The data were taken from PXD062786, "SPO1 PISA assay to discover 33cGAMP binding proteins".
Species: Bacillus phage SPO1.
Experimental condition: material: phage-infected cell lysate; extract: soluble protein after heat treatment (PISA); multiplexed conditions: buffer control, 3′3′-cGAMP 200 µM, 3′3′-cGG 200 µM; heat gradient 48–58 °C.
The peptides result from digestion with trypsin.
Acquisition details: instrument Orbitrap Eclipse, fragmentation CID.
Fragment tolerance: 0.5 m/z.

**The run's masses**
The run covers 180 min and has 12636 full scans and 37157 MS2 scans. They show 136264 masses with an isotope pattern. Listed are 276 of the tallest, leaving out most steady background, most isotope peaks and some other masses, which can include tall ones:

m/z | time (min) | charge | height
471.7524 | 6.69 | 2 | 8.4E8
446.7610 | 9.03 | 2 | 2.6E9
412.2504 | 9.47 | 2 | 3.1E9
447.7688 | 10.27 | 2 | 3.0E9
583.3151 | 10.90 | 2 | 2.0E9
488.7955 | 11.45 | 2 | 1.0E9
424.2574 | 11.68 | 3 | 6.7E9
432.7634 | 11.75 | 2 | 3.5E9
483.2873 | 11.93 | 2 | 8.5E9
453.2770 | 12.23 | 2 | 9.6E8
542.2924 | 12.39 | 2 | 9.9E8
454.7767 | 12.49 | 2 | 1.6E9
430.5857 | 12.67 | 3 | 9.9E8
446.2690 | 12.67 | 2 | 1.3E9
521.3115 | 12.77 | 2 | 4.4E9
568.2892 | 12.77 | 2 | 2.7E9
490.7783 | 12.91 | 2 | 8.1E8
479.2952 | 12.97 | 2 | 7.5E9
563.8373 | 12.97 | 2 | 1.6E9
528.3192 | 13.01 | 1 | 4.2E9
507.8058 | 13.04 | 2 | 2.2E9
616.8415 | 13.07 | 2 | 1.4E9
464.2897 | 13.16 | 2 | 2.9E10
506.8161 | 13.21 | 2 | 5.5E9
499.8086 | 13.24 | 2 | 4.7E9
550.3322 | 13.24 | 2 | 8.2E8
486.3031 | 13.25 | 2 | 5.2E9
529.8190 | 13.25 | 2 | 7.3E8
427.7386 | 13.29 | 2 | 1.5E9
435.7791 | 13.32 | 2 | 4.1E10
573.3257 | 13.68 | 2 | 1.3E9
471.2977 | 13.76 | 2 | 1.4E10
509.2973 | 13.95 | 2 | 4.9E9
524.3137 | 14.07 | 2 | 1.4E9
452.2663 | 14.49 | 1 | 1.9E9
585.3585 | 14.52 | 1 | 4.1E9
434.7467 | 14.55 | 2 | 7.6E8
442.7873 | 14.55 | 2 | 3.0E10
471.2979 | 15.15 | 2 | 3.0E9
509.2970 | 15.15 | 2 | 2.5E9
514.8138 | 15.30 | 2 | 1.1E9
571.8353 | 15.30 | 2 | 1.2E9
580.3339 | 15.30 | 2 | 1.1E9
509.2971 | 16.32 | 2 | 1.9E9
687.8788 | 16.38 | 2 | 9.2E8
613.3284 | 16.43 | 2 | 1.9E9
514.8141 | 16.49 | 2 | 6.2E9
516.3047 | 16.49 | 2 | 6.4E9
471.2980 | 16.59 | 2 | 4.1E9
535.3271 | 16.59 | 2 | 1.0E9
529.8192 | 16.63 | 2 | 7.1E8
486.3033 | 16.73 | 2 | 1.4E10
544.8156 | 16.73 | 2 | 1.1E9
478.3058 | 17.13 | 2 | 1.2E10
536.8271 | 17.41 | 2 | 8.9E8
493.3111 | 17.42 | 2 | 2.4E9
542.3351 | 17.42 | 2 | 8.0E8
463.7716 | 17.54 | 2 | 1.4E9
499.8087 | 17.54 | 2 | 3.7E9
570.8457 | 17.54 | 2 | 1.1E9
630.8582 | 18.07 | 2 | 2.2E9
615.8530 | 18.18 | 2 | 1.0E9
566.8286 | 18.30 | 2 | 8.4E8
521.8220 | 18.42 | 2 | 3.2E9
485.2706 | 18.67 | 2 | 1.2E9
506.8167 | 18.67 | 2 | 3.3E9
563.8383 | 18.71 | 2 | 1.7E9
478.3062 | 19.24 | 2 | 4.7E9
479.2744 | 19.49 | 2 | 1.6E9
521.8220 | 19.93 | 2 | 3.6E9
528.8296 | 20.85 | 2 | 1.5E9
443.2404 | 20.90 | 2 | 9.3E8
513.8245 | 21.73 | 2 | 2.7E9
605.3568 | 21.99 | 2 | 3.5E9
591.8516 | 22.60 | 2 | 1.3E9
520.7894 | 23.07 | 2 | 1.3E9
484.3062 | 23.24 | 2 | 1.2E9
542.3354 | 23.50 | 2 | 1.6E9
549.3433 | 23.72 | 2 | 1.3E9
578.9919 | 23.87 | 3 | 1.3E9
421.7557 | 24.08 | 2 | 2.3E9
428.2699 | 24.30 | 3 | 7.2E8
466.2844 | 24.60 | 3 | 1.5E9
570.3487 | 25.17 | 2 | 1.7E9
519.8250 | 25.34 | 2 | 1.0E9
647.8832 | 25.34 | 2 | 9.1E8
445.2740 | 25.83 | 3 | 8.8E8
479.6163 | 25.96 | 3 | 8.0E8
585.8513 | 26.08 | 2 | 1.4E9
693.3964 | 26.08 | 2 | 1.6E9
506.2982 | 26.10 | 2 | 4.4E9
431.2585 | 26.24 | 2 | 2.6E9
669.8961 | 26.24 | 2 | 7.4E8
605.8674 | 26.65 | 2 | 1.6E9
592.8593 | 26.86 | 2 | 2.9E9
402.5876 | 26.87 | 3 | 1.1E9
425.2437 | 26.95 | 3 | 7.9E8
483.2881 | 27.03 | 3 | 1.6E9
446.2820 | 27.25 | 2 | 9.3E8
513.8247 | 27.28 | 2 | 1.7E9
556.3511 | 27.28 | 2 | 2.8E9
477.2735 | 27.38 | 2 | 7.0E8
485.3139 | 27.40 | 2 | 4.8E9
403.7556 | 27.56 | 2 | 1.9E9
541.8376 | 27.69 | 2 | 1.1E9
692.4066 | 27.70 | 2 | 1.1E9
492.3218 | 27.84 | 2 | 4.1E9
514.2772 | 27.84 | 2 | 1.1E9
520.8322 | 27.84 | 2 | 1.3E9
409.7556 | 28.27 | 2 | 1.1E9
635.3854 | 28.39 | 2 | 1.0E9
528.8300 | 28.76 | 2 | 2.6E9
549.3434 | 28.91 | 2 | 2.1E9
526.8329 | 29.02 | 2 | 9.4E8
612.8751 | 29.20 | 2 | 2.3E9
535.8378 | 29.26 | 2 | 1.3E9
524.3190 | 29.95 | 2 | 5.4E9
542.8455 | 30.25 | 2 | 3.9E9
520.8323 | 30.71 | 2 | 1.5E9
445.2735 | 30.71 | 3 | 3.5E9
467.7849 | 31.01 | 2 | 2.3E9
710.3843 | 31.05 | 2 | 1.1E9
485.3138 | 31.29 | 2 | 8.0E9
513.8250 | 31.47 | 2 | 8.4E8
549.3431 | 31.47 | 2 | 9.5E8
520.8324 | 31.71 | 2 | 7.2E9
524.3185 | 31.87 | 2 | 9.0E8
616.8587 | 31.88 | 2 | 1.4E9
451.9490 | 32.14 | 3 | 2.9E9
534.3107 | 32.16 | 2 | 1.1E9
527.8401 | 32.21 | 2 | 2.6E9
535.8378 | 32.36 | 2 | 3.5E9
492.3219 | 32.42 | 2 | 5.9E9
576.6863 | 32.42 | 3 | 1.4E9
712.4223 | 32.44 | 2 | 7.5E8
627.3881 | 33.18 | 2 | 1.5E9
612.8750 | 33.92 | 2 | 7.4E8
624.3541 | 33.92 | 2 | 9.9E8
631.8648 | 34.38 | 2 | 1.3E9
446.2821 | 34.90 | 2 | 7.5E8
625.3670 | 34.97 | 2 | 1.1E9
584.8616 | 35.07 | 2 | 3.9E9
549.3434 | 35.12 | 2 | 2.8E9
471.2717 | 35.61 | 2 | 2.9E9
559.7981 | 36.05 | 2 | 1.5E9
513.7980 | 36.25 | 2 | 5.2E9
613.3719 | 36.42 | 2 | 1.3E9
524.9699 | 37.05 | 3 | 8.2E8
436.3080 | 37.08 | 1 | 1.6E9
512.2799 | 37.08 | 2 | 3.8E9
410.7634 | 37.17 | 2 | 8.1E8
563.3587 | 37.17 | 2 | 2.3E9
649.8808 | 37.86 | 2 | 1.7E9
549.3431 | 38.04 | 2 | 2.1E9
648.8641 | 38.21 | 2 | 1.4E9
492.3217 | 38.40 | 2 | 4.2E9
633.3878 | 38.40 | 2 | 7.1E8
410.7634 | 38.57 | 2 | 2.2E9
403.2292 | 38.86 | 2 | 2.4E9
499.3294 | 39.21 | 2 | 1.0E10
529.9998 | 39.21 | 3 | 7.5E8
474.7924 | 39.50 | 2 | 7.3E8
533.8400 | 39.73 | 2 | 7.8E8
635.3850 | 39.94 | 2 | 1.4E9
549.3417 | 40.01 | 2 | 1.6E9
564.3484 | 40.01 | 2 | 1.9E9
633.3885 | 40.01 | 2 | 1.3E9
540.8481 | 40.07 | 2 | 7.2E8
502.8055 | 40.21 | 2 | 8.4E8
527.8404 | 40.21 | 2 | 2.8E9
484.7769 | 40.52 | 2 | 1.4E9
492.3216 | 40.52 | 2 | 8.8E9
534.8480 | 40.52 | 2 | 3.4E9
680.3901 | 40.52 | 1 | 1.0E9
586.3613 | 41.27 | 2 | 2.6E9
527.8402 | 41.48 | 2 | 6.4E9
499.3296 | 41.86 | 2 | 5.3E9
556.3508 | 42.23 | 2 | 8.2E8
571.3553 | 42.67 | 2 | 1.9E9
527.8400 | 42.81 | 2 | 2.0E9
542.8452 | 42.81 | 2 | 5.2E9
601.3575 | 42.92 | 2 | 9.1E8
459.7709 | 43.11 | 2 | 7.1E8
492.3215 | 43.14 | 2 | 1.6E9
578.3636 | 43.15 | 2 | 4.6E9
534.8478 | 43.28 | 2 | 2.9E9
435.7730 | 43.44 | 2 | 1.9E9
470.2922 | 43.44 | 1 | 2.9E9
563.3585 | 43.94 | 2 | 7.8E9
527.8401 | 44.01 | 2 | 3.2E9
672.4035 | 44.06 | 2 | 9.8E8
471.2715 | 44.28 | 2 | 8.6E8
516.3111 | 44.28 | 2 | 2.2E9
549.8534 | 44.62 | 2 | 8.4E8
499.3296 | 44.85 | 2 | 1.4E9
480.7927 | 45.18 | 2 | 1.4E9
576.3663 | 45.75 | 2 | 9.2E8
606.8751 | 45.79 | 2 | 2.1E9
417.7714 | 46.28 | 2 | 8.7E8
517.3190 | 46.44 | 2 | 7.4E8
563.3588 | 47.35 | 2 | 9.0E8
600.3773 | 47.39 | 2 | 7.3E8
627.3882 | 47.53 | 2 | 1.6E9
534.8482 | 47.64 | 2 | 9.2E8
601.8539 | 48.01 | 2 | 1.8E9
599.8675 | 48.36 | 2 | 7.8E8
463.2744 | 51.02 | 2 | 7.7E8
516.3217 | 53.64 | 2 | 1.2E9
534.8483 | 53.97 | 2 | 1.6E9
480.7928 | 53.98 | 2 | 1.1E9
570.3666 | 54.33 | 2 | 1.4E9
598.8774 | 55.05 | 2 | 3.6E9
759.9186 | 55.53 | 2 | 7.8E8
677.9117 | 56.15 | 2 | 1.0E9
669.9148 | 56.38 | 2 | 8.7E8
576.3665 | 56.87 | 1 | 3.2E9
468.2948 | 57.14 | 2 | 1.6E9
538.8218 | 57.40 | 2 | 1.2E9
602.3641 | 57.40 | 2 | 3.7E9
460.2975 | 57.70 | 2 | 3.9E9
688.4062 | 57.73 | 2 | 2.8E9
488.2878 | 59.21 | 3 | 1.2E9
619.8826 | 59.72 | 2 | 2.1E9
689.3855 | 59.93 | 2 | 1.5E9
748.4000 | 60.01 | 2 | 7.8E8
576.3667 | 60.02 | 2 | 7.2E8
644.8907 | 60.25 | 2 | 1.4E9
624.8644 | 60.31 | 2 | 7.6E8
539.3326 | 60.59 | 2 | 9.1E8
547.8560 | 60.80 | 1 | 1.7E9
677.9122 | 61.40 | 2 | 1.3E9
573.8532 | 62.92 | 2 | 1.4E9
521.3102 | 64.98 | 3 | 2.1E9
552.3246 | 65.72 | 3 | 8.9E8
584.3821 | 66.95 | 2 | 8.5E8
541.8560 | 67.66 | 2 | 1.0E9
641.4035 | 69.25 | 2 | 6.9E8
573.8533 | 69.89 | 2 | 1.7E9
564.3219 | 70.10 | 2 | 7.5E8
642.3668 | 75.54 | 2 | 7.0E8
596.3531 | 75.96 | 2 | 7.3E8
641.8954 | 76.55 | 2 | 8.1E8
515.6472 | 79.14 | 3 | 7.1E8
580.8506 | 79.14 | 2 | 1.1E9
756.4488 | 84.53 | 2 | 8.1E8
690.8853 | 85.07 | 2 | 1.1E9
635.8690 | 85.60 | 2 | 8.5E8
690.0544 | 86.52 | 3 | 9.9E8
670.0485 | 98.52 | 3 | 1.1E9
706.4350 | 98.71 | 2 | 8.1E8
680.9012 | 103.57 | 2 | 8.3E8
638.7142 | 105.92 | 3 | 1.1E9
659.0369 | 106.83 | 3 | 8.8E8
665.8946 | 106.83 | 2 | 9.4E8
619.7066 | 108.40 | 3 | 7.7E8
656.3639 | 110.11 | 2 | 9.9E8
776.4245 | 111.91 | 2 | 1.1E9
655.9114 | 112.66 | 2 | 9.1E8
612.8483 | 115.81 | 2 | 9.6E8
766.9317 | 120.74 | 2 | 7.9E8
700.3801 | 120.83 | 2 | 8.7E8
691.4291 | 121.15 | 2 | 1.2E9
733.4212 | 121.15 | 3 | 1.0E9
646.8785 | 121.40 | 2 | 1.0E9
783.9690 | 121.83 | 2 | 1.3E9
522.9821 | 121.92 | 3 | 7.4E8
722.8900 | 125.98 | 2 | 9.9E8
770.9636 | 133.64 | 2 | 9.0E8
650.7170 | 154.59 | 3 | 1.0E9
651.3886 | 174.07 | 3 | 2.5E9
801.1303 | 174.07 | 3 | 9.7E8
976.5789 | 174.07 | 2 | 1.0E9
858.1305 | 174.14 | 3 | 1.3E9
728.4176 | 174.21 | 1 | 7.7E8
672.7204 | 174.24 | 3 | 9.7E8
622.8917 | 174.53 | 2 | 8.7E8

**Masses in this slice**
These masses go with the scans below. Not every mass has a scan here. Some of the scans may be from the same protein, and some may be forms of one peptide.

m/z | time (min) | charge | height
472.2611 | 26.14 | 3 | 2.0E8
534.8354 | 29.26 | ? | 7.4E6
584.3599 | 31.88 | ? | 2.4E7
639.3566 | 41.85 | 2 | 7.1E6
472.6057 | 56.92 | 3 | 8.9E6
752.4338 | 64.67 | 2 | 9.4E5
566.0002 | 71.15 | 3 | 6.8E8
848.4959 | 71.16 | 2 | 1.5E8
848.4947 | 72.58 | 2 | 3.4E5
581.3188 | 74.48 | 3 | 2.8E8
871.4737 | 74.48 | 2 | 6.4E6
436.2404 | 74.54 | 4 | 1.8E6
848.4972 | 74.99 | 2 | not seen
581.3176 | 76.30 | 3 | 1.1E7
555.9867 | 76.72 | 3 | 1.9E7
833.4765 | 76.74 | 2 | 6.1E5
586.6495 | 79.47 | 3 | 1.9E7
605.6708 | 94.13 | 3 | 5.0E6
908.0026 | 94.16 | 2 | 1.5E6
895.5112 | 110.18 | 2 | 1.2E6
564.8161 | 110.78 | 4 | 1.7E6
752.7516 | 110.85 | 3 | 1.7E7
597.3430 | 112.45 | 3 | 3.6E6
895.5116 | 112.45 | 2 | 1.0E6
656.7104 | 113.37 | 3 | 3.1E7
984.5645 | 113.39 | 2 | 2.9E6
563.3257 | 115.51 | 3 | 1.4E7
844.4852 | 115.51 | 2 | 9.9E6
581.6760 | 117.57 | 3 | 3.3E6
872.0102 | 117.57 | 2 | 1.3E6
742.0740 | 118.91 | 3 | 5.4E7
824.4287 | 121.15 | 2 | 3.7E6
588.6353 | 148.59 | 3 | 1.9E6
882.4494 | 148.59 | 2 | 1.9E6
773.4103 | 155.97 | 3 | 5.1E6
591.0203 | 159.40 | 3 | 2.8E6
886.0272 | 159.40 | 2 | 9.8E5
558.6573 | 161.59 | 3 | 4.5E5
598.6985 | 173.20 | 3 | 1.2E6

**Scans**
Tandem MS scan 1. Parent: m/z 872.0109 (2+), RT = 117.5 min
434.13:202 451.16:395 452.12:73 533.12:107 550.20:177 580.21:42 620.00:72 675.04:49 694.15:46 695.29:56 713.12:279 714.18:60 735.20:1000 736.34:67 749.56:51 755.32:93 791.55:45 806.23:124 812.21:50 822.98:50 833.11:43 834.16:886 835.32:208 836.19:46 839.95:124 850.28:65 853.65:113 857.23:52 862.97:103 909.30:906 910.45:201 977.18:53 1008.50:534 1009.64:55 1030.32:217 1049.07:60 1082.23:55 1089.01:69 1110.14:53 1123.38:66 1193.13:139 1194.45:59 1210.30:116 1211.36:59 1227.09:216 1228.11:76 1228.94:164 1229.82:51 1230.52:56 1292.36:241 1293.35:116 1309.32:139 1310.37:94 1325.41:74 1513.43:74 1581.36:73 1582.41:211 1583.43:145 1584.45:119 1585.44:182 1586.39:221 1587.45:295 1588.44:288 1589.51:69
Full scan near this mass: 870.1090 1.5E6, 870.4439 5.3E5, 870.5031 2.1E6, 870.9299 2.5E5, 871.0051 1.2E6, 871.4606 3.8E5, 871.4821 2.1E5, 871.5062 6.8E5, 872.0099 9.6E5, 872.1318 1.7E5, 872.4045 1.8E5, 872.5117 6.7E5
Candidates, best first: {"(tmtpro)-EVSDVPVYVK(tmtpro)": "99%"}
Assignments: b1 or y1-NH3 = 434.13, y1 = 451.16, y1 isotope = 452.12, b2 = 533.12, y2 = 550.20, b3 = 620.00, y3-H2O = 695.29, y3 = 713.12, y3 isotope = 714.18, b4 = 735.20, b4 isotope = 736.34, a5 = 806.23, y4 = 812.21, b5 = 834.16, b5 isotope = 835.32, p-H2O++ = 862.97, y5 = 909.30, y5 isotope = 910.45, y6 = 1008.50, y6 isotope = 1009.64, b7 = 1030.32, y7 = 1123.38, y8 = 1210.30, y8 isotope = 1211.36, b9 = 1292.36, b9 isotope = 1293.35, y9 = 1309.32, y9 isotope = 1310.37

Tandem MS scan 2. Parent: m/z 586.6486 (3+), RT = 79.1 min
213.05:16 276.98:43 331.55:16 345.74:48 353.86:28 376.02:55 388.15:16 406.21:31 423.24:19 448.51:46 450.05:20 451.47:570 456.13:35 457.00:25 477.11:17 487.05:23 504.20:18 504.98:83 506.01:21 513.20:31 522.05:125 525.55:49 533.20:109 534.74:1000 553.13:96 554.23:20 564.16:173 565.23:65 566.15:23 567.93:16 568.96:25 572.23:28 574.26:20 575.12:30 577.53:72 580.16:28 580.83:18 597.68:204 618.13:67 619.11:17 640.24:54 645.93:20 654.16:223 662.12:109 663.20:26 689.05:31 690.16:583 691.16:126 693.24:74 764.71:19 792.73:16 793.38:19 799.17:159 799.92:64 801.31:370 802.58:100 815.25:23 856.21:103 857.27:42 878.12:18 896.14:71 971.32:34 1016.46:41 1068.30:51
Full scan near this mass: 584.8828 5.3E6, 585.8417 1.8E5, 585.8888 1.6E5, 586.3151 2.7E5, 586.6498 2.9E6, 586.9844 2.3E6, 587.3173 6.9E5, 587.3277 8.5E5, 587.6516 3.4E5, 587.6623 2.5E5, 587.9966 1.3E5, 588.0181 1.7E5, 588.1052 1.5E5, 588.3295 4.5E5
Candidates, best first: {"(tmtpro)-TFHPDM(diox)EIK(tmtpro)": "90%"}
Assignments: b1 = 406.21, b5++ or y8+++ = 451.47, y6-H2O++ = 525.55, b6++ = 533.20, y6++ = 534.74, b2 = 553.13, b2 isotope = 554.23, y2 = 564.16, y2 isotope = 565.23, b7++ = 597.68, b8++ = 654.16, a3 = 662.12, b3 = 690.16, b3 isotope = 691.16, y3 = 693.24, y4 = 856.21, y4 isotope = 857.27, y5 = 971.32, y6 = 1068.30

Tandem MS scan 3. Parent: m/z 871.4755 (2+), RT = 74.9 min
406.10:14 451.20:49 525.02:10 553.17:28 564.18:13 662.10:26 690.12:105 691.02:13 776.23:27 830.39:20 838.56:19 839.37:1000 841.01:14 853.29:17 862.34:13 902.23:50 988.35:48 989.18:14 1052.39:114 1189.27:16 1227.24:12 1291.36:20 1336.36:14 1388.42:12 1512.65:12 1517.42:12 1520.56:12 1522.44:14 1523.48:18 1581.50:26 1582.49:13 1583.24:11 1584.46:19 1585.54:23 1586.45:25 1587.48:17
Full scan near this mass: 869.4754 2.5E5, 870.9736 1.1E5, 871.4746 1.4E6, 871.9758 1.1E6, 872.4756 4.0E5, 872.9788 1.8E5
Relative to scan 2, the neutral mass is about 15.99 Da lighter. The peaks in common include that scan's b2, b3 and y2. Shifted by that mass: that scan's y6 to 1052.39.
Candidates, best first: {"(tmtpro)-TFHPDM(ox)EIK(tmtpro)": "99%"}
Assignments: y1 = 451.20, b2 = 553.17, y2 = 564.18, a3 = 662.10, b3 = 690.12, b3 isotope = 691.02, b5 = 902.23, y6 = 1052.39

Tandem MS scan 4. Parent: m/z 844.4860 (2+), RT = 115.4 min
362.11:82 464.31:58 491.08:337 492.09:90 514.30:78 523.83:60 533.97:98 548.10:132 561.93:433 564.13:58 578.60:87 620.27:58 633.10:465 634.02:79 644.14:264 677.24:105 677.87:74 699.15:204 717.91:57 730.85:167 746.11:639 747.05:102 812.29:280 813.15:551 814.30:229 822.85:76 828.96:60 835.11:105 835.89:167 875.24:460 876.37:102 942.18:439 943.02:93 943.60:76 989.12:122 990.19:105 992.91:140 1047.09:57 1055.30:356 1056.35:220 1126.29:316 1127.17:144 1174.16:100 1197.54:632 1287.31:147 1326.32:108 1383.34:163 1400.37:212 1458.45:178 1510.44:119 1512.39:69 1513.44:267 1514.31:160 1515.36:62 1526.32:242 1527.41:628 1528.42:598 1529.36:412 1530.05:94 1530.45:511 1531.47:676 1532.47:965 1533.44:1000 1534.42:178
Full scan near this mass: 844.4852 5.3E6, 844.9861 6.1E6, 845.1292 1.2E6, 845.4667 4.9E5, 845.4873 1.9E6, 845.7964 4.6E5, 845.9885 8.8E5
Candidates, best first: {"(tmtpro)-GEAAIENGQLILR": "99%"}
Assignments: b1 = 362.11, b2 = 491.08, b2 isotope = 492.09, y4 = 514.30, a3 = 533.97, b3 = 561.93, y10++ = 564.13, b4 = 633.10, b4 isotope = 634.02, y6 = 699.15, b5 = 746.11, b5 isotope = 747.05, y7 = 813.15, y7 isotope = 814.30, p-H2O++ = 835.11, b6 = 875.24, b6 isotope = 876.37, y8 = 942.18, y8 isotope = 943.02, b7 = 989.12, y9 = 1055.30, y9 isotope = 1056.35, y10 = 1126.29, y10 isotope = 1127.17, b9 = 1174.16, y11 = 1197.54, b10 = 1287.31, y12 = 1326.32, b11-NH3 = 1383.34, b11 = 1400.37, b12 = 1513.44, b12 isotope = 1514.31

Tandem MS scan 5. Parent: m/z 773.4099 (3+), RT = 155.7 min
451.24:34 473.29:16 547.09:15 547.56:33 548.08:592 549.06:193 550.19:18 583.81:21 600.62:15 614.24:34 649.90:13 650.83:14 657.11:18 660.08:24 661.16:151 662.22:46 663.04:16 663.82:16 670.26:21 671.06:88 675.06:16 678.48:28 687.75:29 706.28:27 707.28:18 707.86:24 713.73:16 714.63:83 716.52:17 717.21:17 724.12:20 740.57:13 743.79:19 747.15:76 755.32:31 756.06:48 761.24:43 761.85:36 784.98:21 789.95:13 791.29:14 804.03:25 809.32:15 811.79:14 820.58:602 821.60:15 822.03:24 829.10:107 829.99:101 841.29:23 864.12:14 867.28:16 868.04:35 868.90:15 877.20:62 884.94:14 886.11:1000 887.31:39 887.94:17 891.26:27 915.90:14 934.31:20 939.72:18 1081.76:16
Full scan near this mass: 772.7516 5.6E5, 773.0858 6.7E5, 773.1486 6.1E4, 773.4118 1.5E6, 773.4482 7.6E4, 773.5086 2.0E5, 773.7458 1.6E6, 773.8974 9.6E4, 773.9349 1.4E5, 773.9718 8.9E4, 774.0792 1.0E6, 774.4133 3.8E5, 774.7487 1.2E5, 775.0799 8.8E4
Candidates, best first: {"(tmtpro)-NM(ox)NEAEAFLSTELPK(tmtpro)": "90%"}
Assignments: y1 = 451.24, y2 = 548.08, b8++ = 614.24, y3 = 661.16, y3 isotope = 662.22, b9++ = 671.06, b10++ = 714.63, y11++ = 755.32, b12-H2O++ = 820.58, b12++ = 829.10, b13++ = 886.11, y5 = 891.26

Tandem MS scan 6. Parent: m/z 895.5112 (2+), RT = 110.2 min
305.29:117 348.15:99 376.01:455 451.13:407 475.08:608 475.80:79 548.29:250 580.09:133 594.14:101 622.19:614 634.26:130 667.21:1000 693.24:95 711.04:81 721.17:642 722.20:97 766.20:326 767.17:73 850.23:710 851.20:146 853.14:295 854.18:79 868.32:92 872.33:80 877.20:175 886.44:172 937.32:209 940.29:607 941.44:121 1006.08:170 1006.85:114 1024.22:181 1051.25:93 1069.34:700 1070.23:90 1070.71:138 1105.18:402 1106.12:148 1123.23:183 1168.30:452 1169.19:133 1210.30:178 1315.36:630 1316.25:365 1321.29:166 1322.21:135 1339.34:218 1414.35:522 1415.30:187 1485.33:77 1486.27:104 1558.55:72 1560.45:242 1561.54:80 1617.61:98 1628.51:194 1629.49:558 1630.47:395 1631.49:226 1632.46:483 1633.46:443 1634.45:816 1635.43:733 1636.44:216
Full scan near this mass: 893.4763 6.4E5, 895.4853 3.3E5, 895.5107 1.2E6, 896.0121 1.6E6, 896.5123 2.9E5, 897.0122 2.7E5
Candidates, best first: {"(tmtpro)-AVFVESSVSEK(tmtpro)": "99%"}
Assignments: a1 = 348.15, b1 = 376.01, y1 = 451.13, b2 = 475.08, y2 = 580.09, a3 = 594.14, b3 = 622.19, y3 = 667.21, a4 = 693.24, b4 = 721.17, b4 isotope = 722.20, y4 = 766.20, y4 isotope = 767.17, b5 = 850.23, b5 isotope = 851.20, y5 = 853.14, y5 isotope = 854.18, p-H2O++ = 886.44, b6 = 937.32, y6 = 940.29, y6 isotope = 941.44, b7 = 1024.22, y7-H2O = 1051.25, y7 = 1069.34, y7 isotope = 1070.23, y8 = 1168.30, y8 isotope = 1169.19, b9 = 1210.30, y9 = 1315.36, y9 isotope = 1316.25, b10 = 1339.34, y10 = 1414.35, y10 isotope = 1415.30

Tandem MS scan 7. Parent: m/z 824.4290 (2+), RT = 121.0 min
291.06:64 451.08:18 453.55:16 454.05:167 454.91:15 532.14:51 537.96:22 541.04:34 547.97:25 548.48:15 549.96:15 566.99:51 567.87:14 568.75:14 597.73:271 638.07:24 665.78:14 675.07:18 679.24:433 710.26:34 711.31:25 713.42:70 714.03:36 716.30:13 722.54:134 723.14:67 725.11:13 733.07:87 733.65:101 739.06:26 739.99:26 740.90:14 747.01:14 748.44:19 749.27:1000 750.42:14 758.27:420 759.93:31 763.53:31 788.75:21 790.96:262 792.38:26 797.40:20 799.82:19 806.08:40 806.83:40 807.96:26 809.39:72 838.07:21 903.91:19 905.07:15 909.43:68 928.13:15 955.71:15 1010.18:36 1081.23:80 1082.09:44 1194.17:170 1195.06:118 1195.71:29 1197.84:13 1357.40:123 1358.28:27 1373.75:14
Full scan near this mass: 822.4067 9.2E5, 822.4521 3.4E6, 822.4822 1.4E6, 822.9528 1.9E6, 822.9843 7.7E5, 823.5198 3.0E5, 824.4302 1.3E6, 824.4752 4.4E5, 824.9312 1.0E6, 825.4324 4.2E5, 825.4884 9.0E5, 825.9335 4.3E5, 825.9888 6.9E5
Candidates, best first: {"(tmtpro)-ELYQATAIYSAN": "99%"}
Assignments: y3 = 291.06, y4 = 454.05, y4 isotope = 454.91, y5 = 566.99, y5 isotope = 567.87, y6 = 638.07, b3 = 710.26, y7 = 739.06, y8-H2O = 792.38, b5 = 909.43, b6 = 1010.18, b7 = 1081.23, b7 isotope = 1082.09, b9 = 1357.40, b9 isotope = 1358.28

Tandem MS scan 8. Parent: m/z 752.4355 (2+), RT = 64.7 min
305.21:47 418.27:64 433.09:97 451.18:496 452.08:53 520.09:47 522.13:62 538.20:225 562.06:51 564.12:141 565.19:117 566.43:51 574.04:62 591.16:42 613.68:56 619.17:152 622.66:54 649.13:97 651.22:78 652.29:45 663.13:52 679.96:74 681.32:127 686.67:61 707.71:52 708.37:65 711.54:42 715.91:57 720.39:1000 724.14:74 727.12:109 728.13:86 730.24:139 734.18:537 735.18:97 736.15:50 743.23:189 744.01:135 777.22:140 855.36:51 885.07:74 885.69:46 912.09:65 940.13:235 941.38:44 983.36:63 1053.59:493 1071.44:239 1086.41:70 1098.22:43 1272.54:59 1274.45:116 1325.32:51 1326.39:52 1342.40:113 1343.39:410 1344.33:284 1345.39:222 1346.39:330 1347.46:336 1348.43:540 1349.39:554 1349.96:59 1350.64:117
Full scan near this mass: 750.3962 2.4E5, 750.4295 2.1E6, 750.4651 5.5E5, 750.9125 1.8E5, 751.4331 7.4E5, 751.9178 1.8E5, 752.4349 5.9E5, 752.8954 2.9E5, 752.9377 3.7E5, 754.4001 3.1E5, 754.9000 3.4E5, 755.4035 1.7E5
Candidates, best first: {"(tmtpro)-QGEGTYLK(tmtpro)": "95%"}
Assignments: b1 = 433.09, y1 = 451.18, y1 isotope = 452.08, y2 = 564.12, a3 = 591.16, b3 = 619.17, p-H2O++ = 743.23, b5 = 777.22, b7 = 1053.59, y7 = 1071.44

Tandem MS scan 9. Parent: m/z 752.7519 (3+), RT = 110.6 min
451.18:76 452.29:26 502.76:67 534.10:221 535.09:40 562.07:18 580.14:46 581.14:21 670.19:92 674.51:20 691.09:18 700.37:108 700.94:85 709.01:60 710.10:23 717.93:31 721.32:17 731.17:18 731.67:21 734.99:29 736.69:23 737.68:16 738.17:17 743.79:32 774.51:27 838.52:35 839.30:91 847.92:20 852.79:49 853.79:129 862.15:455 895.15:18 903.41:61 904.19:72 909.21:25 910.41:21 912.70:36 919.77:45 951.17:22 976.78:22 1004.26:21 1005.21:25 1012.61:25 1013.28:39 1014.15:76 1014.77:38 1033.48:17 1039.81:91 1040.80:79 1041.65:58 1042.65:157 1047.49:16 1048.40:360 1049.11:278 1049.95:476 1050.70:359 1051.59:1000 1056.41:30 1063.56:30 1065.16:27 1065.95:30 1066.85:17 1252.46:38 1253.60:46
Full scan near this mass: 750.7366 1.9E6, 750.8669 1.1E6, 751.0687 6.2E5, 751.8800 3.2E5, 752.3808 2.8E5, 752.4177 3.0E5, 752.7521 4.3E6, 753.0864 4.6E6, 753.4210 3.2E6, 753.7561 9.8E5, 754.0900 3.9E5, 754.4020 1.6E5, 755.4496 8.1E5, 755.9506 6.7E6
Candidates, best first: {"(tmtpro)-NDQSVRPVFSIEEK(tmtpro)": "99%"}
Assignments: y1 = 451.18, y1 isotope = 452.29, b2 = 534.10, b2 isotope = 535.09, y2 = 580.14, y2 isotope = 581.14, b10++ = 717.93, b11++ = 774.51, b12++ = 839.30, y12++ = 862.15, b13++ = 903.41, y5 = 909.21, b6 = 1004.26, y6 = 1056.41, y8 = 1252.46

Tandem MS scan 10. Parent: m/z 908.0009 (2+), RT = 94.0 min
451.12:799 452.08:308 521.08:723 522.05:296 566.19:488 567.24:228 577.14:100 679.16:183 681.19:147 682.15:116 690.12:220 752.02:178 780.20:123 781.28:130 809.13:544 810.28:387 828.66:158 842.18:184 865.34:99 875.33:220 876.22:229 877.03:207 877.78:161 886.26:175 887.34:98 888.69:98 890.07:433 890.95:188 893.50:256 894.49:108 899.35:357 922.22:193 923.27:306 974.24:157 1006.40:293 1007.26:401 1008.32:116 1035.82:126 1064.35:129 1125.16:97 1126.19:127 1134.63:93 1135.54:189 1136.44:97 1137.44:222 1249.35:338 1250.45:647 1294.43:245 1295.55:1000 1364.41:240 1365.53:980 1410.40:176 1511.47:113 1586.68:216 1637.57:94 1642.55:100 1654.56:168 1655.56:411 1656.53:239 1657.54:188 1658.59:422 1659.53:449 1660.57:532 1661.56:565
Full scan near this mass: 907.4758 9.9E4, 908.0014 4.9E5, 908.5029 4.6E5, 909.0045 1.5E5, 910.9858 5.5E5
Candidates, best first: {"(tmtpro)-TDGTTILGADDK(tmtpro)": "99%"}
Assignments: y1 = 451.12, y1 isotope = 452.08, b2 = 521.08, b2 isotope = 522.05, y2 = 566.19, y2 isotope = 567.24, b4 = 679.16, y3 = 681.19, y4 or a5 = 752.02, b5 = 780.20, y5 = 809.13, a6 = 865.34, b6-H2O = 875.33, b6 = 893.50, b6 isotope = 894.49, y6 = 922.22, b7 = 1006.40, b9 = 1134.63, b10 = 1249.35, y10 = 1294.43, b11 = 1364.41

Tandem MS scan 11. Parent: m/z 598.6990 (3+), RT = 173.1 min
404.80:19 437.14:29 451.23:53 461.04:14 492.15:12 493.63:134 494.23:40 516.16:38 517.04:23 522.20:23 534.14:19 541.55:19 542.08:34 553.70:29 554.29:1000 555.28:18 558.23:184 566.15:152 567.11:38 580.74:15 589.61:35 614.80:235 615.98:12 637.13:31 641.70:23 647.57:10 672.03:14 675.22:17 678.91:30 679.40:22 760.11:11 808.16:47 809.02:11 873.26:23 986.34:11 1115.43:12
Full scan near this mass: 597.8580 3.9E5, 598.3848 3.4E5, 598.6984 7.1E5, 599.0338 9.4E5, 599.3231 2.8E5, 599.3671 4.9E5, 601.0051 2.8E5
Candidates, best first: {"(tmtpro)-LVGADLIEIK(tmtpro)D": "90%"}
Assignments: b6++ = 437.14, b7++ = 493.63, b10+++ = 554.29, b8++ = 558.23, y2 = 566.15, y2 isotope = 567.11, b9++ = 614.80, y3 = 679.40, y4 = 808.16, y4 isotope = 809.02, b6 = 873.26, b8 = 1115.43

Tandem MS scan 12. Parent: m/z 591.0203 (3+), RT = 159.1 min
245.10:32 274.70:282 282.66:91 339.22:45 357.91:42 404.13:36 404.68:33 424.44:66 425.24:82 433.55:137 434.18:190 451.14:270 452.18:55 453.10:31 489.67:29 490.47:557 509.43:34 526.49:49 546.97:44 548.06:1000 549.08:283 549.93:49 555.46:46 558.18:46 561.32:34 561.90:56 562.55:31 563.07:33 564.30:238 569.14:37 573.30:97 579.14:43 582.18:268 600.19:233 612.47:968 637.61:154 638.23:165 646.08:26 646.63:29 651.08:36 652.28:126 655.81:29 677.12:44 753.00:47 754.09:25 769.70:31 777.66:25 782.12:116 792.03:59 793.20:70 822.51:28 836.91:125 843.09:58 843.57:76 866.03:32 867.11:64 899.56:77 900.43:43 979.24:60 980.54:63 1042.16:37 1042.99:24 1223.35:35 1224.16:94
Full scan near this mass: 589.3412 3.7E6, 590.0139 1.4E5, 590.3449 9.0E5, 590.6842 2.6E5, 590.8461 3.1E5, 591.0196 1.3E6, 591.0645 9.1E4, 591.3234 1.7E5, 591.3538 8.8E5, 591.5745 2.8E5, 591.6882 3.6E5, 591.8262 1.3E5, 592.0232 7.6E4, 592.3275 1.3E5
Candidates, best first: {"(tmtpro)-AYITLLDEPK(tmtpro)": "99%"}
Assignments: y2++ = 274.70, b5-H2O++ or b5-NH3++ = 425.24, b5++ = 433.55, y1 = 451.14, y1 isotope = 452.18, b6++ = 490.47, y2 or b7++ = 548.06, b8++ = 612.47, b3 = 652.28

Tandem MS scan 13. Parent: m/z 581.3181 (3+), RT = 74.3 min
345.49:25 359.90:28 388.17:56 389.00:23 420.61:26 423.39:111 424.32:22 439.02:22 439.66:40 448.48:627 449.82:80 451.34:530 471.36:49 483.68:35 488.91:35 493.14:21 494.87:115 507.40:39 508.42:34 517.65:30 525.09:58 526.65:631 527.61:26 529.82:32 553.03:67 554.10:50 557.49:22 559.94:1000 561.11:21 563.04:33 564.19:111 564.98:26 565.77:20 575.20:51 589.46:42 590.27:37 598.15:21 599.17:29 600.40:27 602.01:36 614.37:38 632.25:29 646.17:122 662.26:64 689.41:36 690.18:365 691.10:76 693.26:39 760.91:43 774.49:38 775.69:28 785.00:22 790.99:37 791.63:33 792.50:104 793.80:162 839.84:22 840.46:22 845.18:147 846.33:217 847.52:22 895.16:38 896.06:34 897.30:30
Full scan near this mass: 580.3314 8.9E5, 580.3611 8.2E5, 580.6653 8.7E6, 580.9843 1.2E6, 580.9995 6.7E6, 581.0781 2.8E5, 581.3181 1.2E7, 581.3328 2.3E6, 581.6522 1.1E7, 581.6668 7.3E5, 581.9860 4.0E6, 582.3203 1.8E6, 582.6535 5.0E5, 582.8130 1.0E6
The same neutral mass as scan 3, at another charge. The peaks in common include that scan's b3, y1 and y2.
Candidates, best first: {"(tmtpro)-TFHPDM(ox)EIK(tmtpro)": "98%"}
Assignments: y1 = 451.34, y6++ = 526.65, y2 = 564.19, b8++ = 646.17, a3 = 662.26, b3 = 690.18, b3 isotope = 691.10, y3 = 693.26

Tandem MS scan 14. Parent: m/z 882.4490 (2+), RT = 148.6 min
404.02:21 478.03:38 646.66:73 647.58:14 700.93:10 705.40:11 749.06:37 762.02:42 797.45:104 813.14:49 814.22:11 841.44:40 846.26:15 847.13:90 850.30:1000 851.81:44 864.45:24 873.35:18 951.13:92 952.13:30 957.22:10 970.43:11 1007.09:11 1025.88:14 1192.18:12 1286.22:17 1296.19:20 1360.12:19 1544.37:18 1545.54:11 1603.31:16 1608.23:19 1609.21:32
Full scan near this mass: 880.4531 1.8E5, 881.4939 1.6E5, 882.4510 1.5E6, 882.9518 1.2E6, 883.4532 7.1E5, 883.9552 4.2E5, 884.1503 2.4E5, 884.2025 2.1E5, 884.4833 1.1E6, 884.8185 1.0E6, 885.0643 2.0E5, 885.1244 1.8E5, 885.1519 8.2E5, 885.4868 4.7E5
Candidates, best first: {"(tmtpro)-VM(ox)FDGSSIEGFVR": "90%"}
Assignments: y4 = 478.03, b4 = 813.14, b4 isotope = 814.22, y9 = 951.13, y9 isotope = 952.13, b6 = 957.22

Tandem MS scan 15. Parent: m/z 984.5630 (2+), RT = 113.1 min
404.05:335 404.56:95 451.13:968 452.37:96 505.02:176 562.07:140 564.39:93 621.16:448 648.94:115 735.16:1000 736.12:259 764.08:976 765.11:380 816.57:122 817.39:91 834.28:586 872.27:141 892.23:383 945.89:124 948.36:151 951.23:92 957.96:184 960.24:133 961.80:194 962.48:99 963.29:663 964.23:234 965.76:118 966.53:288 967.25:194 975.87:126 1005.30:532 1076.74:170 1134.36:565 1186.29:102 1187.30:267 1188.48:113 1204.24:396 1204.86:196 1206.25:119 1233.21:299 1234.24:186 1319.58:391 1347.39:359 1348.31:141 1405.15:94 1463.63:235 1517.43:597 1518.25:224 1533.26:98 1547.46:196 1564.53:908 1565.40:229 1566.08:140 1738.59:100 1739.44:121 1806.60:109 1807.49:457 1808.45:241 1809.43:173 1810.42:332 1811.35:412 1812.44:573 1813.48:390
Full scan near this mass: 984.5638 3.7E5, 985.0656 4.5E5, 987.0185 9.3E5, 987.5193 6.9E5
Candidates, best first: {"(tmtpro)-VTGSDQIEVNGLK(tmtpro)": "99%"}
Assignments: b1 = 404.05, y1 = 451.13, b2 = 505.02, b3 = 562.07, y3 = 621.16, y4 = 735.16, b5 = 764.08, b5 isotope = 765.11, y5 = 834.28, b6 = 892.23, y6 = 963.29, y6 isotope = 964.23, b7 = 1005.30, b8 = 1134.36, y9 = 1319.58, b10 = 1347.39, b10 isotope = 1348.31, y11 = 1463.63, b12 = 1517.43, b12 isotope = 1518.25, y12 = 1564.53, y12 isotope = 1565.40

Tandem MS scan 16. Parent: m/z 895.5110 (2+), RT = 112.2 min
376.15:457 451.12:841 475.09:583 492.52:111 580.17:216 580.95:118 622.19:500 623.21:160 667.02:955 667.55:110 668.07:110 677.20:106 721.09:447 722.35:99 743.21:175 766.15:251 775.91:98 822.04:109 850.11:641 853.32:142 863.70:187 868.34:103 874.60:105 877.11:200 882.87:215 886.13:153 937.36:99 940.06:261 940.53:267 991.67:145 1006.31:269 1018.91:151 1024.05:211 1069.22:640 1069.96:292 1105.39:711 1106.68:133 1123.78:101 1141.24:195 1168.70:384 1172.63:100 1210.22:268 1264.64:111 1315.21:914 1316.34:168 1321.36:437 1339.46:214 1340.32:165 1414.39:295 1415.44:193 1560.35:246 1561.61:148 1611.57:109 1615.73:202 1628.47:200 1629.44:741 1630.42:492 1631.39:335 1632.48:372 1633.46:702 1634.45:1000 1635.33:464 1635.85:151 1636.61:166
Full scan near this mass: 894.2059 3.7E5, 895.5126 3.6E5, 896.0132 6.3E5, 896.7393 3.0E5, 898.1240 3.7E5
Same precursor as scan 6, but 2 min later. Shared peaks include that scan's y2, y3, y4, y5, y6, y7, y9 and y10.
Candidates, best first: {"(tmtpro)-AVFVESSVSEK(tmtpro)": "99%"}
Assignments: b1 = 376.15, y1 = 451.12, b2 = 475.09, y2 = 580.17, b3 = 622.19, b3 isotope = 623.21, y3 = 667.02, b4 = 721.09, y4 = 766.15, b5 = 850.11, y5 = 853.32, p-H2O++ = 886.13, b6 = 937.36, y6 = 940.06, b7-H2O = 1006.31, y7 = 1069.22, b8-H2O = 1105.39, b9 = 1210.22, y9 = 1315.21, y9 isotope = 1316.34, b10-H2O = 1321.36, b10 = 1339.46, b10 isotope = 1340.32, y10 = 1414.39, y10 isotope = 1415.44

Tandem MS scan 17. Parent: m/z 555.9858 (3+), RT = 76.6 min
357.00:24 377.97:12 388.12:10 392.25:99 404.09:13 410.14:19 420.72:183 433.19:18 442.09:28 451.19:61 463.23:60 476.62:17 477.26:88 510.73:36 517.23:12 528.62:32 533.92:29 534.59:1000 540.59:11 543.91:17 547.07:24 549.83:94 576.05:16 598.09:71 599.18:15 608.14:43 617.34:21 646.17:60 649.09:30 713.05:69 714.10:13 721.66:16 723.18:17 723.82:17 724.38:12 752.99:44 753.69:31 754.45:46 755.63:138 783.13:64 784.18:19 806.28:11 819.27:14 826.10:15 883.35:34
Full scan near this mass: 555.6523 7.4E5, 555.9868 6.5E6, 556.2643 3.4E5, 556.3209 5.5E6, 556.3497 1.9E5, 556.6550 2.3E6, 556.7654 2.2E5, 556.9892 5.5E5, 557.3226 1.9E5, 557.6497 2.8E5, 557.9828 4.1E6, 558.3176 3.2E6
Candidates, best first: {"(tmtpro)-VIEHGLDM(ox)K(tmtpro)": "99%"}
Assignments: y3++ = 357.00, b4++ = 392.25, b5++ = 420.72, y5++ = 442.09, y1 = 451.19, b6++ = 477.26, y6++ = 510.73, b7++ = 534.59, p-H2O+++ = 549.83, y2 = 598.09, y2 isotope = 599.18, b8++ = 608.14, b3 = 646.17, y3 = 713.05, y3 isotope = 714.10, b4 = 783.13, b4 isotope = 784.18, y5 = 883.35

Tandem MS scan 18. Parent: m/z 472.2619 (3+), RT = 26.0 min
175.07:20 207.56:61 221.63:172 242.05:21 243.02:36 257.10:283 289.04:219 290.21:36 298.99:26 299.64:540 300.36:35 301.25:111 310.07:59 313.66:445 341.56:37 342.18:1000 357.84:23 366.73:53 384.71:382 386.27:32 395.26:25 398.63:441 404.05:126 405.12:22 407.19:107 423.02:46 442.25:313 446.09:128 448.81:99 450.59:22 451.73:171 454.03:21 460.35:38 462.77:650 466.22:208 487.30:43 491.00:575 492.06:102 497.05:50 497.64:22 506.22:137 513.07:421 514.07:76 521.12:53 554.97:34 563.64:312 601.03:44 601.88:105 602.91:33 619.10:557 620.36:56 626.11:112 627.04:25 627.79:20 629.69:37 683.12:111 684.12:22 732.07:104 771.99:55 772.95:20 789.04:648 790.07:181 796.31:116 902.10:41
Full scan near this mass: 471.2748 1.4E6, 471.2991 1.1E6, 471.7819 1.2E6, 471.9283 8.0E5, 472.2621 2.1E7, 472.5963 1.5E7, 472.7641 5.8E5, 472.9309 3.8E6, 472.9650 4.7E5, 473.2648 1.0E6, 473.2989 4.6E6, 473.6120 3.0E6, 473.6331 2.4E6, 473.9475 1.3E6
Candidates, best first: {"(tmtpro)-HAIGLQSDGGR": "99%"}
Assignments: y1 = 175.07, b1++ = 221.63, b2++ = 257.10, y3 = 289.04, y6++ = 310.07, b3++ = 313.66, b4++ = 342.18, y7++ = 366.73, y8++ = 395.26, b5++ = 398.63, y4 = 404.05, y4 isotope = 405.12, b1 = 442.25, y9++ = 451.73, b6++ = 462.77, p-H2O+++ = 466.22, y10++ = 487.30, y5 = 491.00, y5 isotope = 492.06, b7++ = 506.22, b2 = 513.07, b2 isotope = 514.07, b8++ = 563.64, y6 = 619.10, b3 = 626.11, b3 isotope = 627.04, b4 = 683.12, b4 isotope = 684.12, y7 = 732.07, y8 = 789.04, y8 isotope = 790.07, b5 = 796.31

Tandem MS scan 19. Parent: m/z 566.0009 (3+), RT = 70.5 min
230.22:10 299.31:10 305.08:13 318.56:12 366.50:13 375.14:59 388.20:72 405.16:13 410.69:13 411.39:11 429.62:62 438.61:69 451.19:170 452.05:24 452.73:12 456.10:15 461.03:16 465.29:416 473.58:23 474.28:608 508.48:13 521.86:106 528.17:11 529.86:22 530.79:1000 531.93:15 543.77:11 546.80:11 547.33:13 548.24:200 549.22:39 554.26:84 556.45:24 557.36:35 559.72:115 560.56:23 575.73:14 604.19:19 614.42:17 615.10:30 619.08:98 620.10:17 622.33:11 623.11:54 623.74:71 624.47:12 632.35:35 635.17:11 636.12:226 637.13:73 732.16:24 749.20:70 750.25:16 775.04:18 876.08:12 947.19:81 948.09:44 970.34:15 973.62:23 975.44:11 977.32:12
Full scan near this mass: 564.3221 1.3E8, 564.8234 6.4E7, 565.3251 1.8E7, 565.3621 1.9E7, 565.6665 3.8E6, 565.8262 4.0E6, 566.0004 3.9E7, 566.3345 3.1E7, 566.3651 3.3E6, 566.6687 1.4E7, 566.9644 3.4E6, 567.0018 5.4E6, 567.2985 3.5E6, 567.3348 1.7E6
Candidates, best first: {"(tmtpro)-AVEGNTALANK(tmtpro)": "99%"}
Assignments: y4++ = 375.14, b5++ = 388.20, b6-H2O++ = 429.62, b6++ = 438.61, y1 = 451.19, y1 isotope = 452.05, b7-H2O++ = 465.29, b7++ = 474.28, b8-H2O++ = 521.86, b8++ = 530.79, y2-NH3 = 548.24, y2-NH3 isotope = 549.22, p-H2O+++ = 559.72, y3-NH3 = 619.08, y3-NH3 isotope = 620.10, b10++ = 623.11, y3 = 636.12, y3 isotope = 637.13, y4-NH3 = 732.16, y4 = 749.20, y4 isotope = 750.25, b7 = 947.19, b7 isotope = 948.09

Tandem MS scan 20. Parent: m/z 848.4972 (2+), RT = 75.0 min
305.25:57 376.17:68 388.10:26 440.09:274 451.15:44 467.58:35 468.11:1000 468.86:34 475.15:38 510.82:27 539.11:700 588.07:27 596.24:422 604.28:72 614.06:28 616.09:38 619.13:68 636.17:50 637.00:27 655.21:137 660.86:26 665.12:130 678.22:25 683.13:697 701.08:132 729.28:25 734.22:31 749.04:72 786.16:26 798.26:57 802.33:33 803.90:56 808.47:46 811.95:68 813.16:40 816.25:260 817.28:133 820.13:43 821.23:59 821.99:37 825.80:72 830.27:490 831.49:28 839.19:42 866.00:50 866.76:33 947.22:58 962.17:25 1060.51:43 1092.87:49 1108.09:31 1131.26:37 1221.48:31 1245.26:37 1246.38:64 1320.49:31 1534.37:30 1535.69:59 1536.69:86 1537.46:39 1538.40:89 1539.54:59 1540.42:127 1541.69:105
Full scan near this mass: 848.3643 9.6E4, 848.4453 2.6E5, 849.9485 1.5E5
Candidates, best first: {"(tmtpro)-AVEGNTALANK(tmtpro)": "90%"}
Assignments: b1 = 376.17, y1 = 451.15, b2 = 475.15, b3 = 604.28, y3 = 636.17, y3 isotope = 637.00, y10++ = 660.86, b8 = 1060.51, y9 = 1221.48

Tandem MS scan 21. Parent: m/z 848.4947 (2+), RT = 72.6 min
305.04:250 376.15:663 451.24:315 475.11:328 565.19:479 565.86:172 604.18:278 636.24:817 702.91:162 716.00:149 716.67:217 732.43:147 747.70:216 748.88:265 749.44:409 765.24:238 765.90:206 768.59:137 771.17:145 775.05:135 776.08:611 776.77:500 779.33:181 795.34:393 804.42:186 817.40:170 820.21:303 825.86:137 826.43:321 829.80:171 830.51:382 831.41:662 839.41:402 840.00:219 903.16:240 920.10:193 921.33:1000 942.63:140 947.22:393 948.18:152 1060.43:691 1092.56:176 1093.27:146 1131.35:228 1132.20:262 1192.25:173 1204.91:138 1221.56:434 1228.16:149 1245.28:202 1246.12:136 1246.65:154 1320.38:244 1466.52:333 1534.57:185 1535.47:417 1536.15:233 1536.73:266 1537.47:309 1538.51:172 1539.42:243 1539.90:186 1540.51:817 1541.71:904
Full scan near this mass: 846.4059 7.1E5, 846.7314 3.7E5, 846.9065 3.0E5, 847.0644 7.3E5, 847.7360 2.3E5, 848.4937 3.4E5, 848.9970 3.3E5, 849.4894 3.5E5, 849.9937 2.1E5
The same precursor as scan 20, but 2 min earlier. The peaks in common include that scan's b1, b2, b3, b8, y1, y3 and y9.
Candidates, best first: {"(tmtpro)-AVEGNTALANK(tmtpro)": "99%"}
Assignments: b1 = 376.15, y1 = 451.24, b2 = 475.11, y2 = 565.19, b3 = 604.18, y3 = 636.24, y4 = 749.44, b5 = 775.05, y5 = 820.21, p-H2O++ = 839.41, y6 = 921.33, b7 = 947.22, b7 isotope = 948.18, b8 = 1060.43, y8 = 1092.56, b9 = 1131.35, y9 = 1221.56, b10 = 1245.28, b10 isotope = 1246.12, y10 = 1320.38

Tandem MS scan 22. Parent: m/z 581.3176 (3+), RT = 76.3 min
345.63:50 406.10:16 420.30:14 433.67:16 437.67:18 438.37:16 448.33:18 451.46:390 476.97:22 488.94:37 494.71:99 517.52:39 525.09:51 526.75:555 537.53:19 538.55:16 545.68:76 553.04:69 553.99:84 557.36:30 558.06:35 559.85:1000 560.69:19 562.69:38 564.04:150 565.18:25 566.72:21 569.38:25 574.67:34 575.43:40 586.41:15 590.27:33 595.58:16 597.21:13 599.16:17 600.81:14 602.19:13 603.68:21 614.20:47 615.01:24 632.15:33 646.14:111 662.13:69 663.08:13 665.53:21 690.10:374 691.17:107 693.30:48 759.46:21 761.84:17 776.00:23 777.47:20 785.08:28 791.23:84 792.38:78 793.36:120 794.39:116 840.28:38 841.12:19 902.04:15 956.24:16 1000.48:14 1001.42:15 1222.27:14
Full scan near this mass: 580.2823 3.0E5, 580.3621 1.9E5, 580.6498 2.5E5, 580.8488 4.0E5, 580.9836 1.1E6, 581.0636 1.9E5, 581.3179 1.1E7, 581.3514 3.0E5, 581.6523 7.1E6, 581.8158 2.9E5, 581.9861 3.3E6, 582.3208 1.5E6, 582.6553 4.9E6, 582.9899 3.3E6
The same precursor as scan 13, but 2 min later. Recurring here: that scan's b3, b8++, y2, y3 and y6++.
Candidates, best first: {"(tmtpro)-TFHPDM(ox)EIK(tmtpro)": "99%"}
Assignments: b3++ = 345.63, b5++ = 451.46, y6++ = 526.75, b2 = 553.04, y2 = 564.04, y2 isotope = 565.18, b8++ = 646.14, a3 = 662.13, b3 = 690.10, b3 isotope = 691.17, y3 = 693.30, y4 = 840.28, y4 isotope = 841.12

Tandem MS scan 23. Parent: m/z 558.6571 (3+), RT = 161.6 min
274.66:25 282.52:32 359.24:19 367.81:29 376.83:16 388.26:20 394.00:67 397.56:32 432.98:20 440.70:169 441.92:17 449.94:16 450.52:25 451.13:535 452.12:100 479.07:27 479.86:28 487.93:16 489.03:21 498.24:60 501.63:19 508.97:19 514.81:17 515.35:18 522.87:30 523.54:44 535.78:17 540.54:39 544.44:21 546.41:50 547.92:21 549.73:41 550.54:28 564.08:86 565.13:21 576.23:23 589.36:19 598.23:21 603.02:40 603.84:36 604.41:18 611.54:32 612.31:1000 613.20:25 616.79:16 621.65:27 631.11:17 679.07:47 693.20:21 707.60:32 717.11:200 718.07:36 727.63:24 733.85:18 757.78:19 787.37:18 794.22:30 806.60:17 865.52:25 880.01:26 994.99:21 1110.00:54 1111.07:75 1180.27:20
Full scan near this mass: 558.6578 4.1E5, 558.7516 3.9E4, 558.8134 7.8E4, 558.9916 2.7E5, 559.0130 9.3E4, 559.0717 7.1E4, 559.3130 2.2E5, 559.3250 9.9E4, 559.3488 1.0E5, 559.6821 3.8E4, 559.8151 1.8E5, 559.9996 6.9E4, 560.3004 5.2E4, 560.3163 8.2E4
Candidates, best first: {"(tmtpro)-IADIYDDLK(tmtpro)": "99%"}
Assignments: y2++ = 282.52, y4++ = 397.56, b5++ = 440.70, y1 = 451.13, y1 isotope = 452.12, y5++ = 479.07, b2 = 489.03, b6++ = 498.24, y2 = 564.08, y2 isotope = 565.13, a3 = 576.23, b8++ = 612.31, y3 = 679.07, b4 = 717.11, b4 isotope = 718.07, y4 = 794.22

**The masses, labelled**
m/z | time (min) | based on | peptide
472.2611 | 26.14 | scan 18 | (tmtpro)-HAIGLQSDGGR
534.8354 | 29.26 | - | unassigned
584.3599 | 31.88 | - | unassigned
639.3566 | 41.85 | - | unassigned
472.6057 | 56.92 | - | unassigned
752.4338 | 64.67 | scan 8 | (tmtpro)-QGEGTYLK(tmtpro)
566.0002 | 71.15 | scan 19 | (tmtpro)-AVEGNTALANK(tmtpro)
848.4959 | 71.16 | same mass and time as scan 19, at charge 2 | (tmtpro)-AVEGNTALANK(tmtpro)
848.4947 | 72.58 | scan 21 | (tmtpro)-AVEGNTALANK(tmtpro)
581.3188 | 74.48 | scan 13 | (tmtpro)-TFHPDM(ox)EIK(tmtpro)
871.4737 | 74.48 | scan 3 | (tmtpro)-TFHPDM(ox)EIK(tmtpro)
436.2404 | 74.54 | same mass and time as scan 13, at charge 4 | (tmtpro)-TFHPDM(ox)EIK(tmtpro)
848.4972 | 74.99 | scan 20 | (tmtpro)-AVEGNTALANK(tmtpro)
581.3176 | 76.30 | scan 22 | (tmtpro)-TFHPDM(ox)EIK(tmtpro)
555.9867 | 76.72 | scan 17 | (tmtpro)-VIEHGLDM(ox)K(tmtpro)
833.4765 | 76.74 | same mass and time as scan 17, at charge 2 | (tmtpro)-VIEHGLDM(ox)K(tmtpro)
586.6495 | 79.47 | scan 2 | (tmtpro)-TFHPDM(diox)EIK(tmtpro)
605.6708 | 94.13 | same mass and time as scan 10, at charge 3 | (tmtpro)-TDGTTILGADDK(tmtpro)
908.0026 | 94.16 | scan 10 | (tmtpro)-TDGTTILGADDK(tmtpro)
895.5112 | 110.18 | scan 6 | (tmtpro)-AVFVESSVSEK(tmtpro)
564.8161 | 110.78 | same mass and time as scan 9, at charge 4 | (tmtpro)-NDQSVRPVFSIEEK(tmtpro)
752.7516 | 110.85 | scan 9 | (tmtpro)-NDQSVRPVFSIEEK(tmtpro)
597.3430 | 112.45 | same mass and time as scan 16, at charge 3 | (tmtpro)-AVFVESSVSEK(tmtpro)
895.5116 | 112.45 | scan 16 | (tmtpro)-AVFVESSVSEK(tmtpro)
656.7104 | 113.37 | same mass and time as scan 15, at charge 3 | (tmtpro)-VTGSDQIEVNGLK(tmtpro)
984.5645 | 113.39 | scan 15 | (tmtpro)-VTGSDQIEVNGLK(tmtpro)
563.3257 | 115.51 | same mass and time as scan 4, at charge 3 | (tmtpro)-GEAAIENGQLILR
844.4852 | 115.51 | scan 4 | (tmtpro)-GEAAIENGQLILR
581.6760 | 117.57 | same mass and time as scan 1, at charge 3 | (tmtpro)-EVSDVPVYVK(tmtpro)
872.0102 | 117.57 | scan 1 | (tmtpro)-EVSDVPVYVK(tmtpro)
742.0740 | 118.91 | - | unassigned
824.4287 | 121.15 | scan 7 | (tmtpro)-ELYQATAIYSAN
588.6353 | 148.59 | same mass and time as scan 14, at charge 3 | (tmtpro)-VM(ox)FDGSSIEGFVR
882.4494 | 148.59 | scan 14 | (tmtpro)-VM(ox)FDGSSIEGFVR
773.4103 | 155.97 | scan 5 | (tmtpro)-NM(ox)NEAEAFLSTELPK(tmtpro)
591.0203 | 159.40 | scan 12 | (tmtpro)-AYITLLDEPK(tmtpro)
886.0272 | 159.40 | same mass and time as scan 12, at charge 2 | (tmtpro)-AYITLLDEPK(tmtpro)
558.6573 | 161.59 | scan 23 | (tmtpro)-IADIYDDLK(tmtpro)
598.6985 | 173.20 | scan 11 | (tmtpro)-LVGADLIEIK(tmtpro)D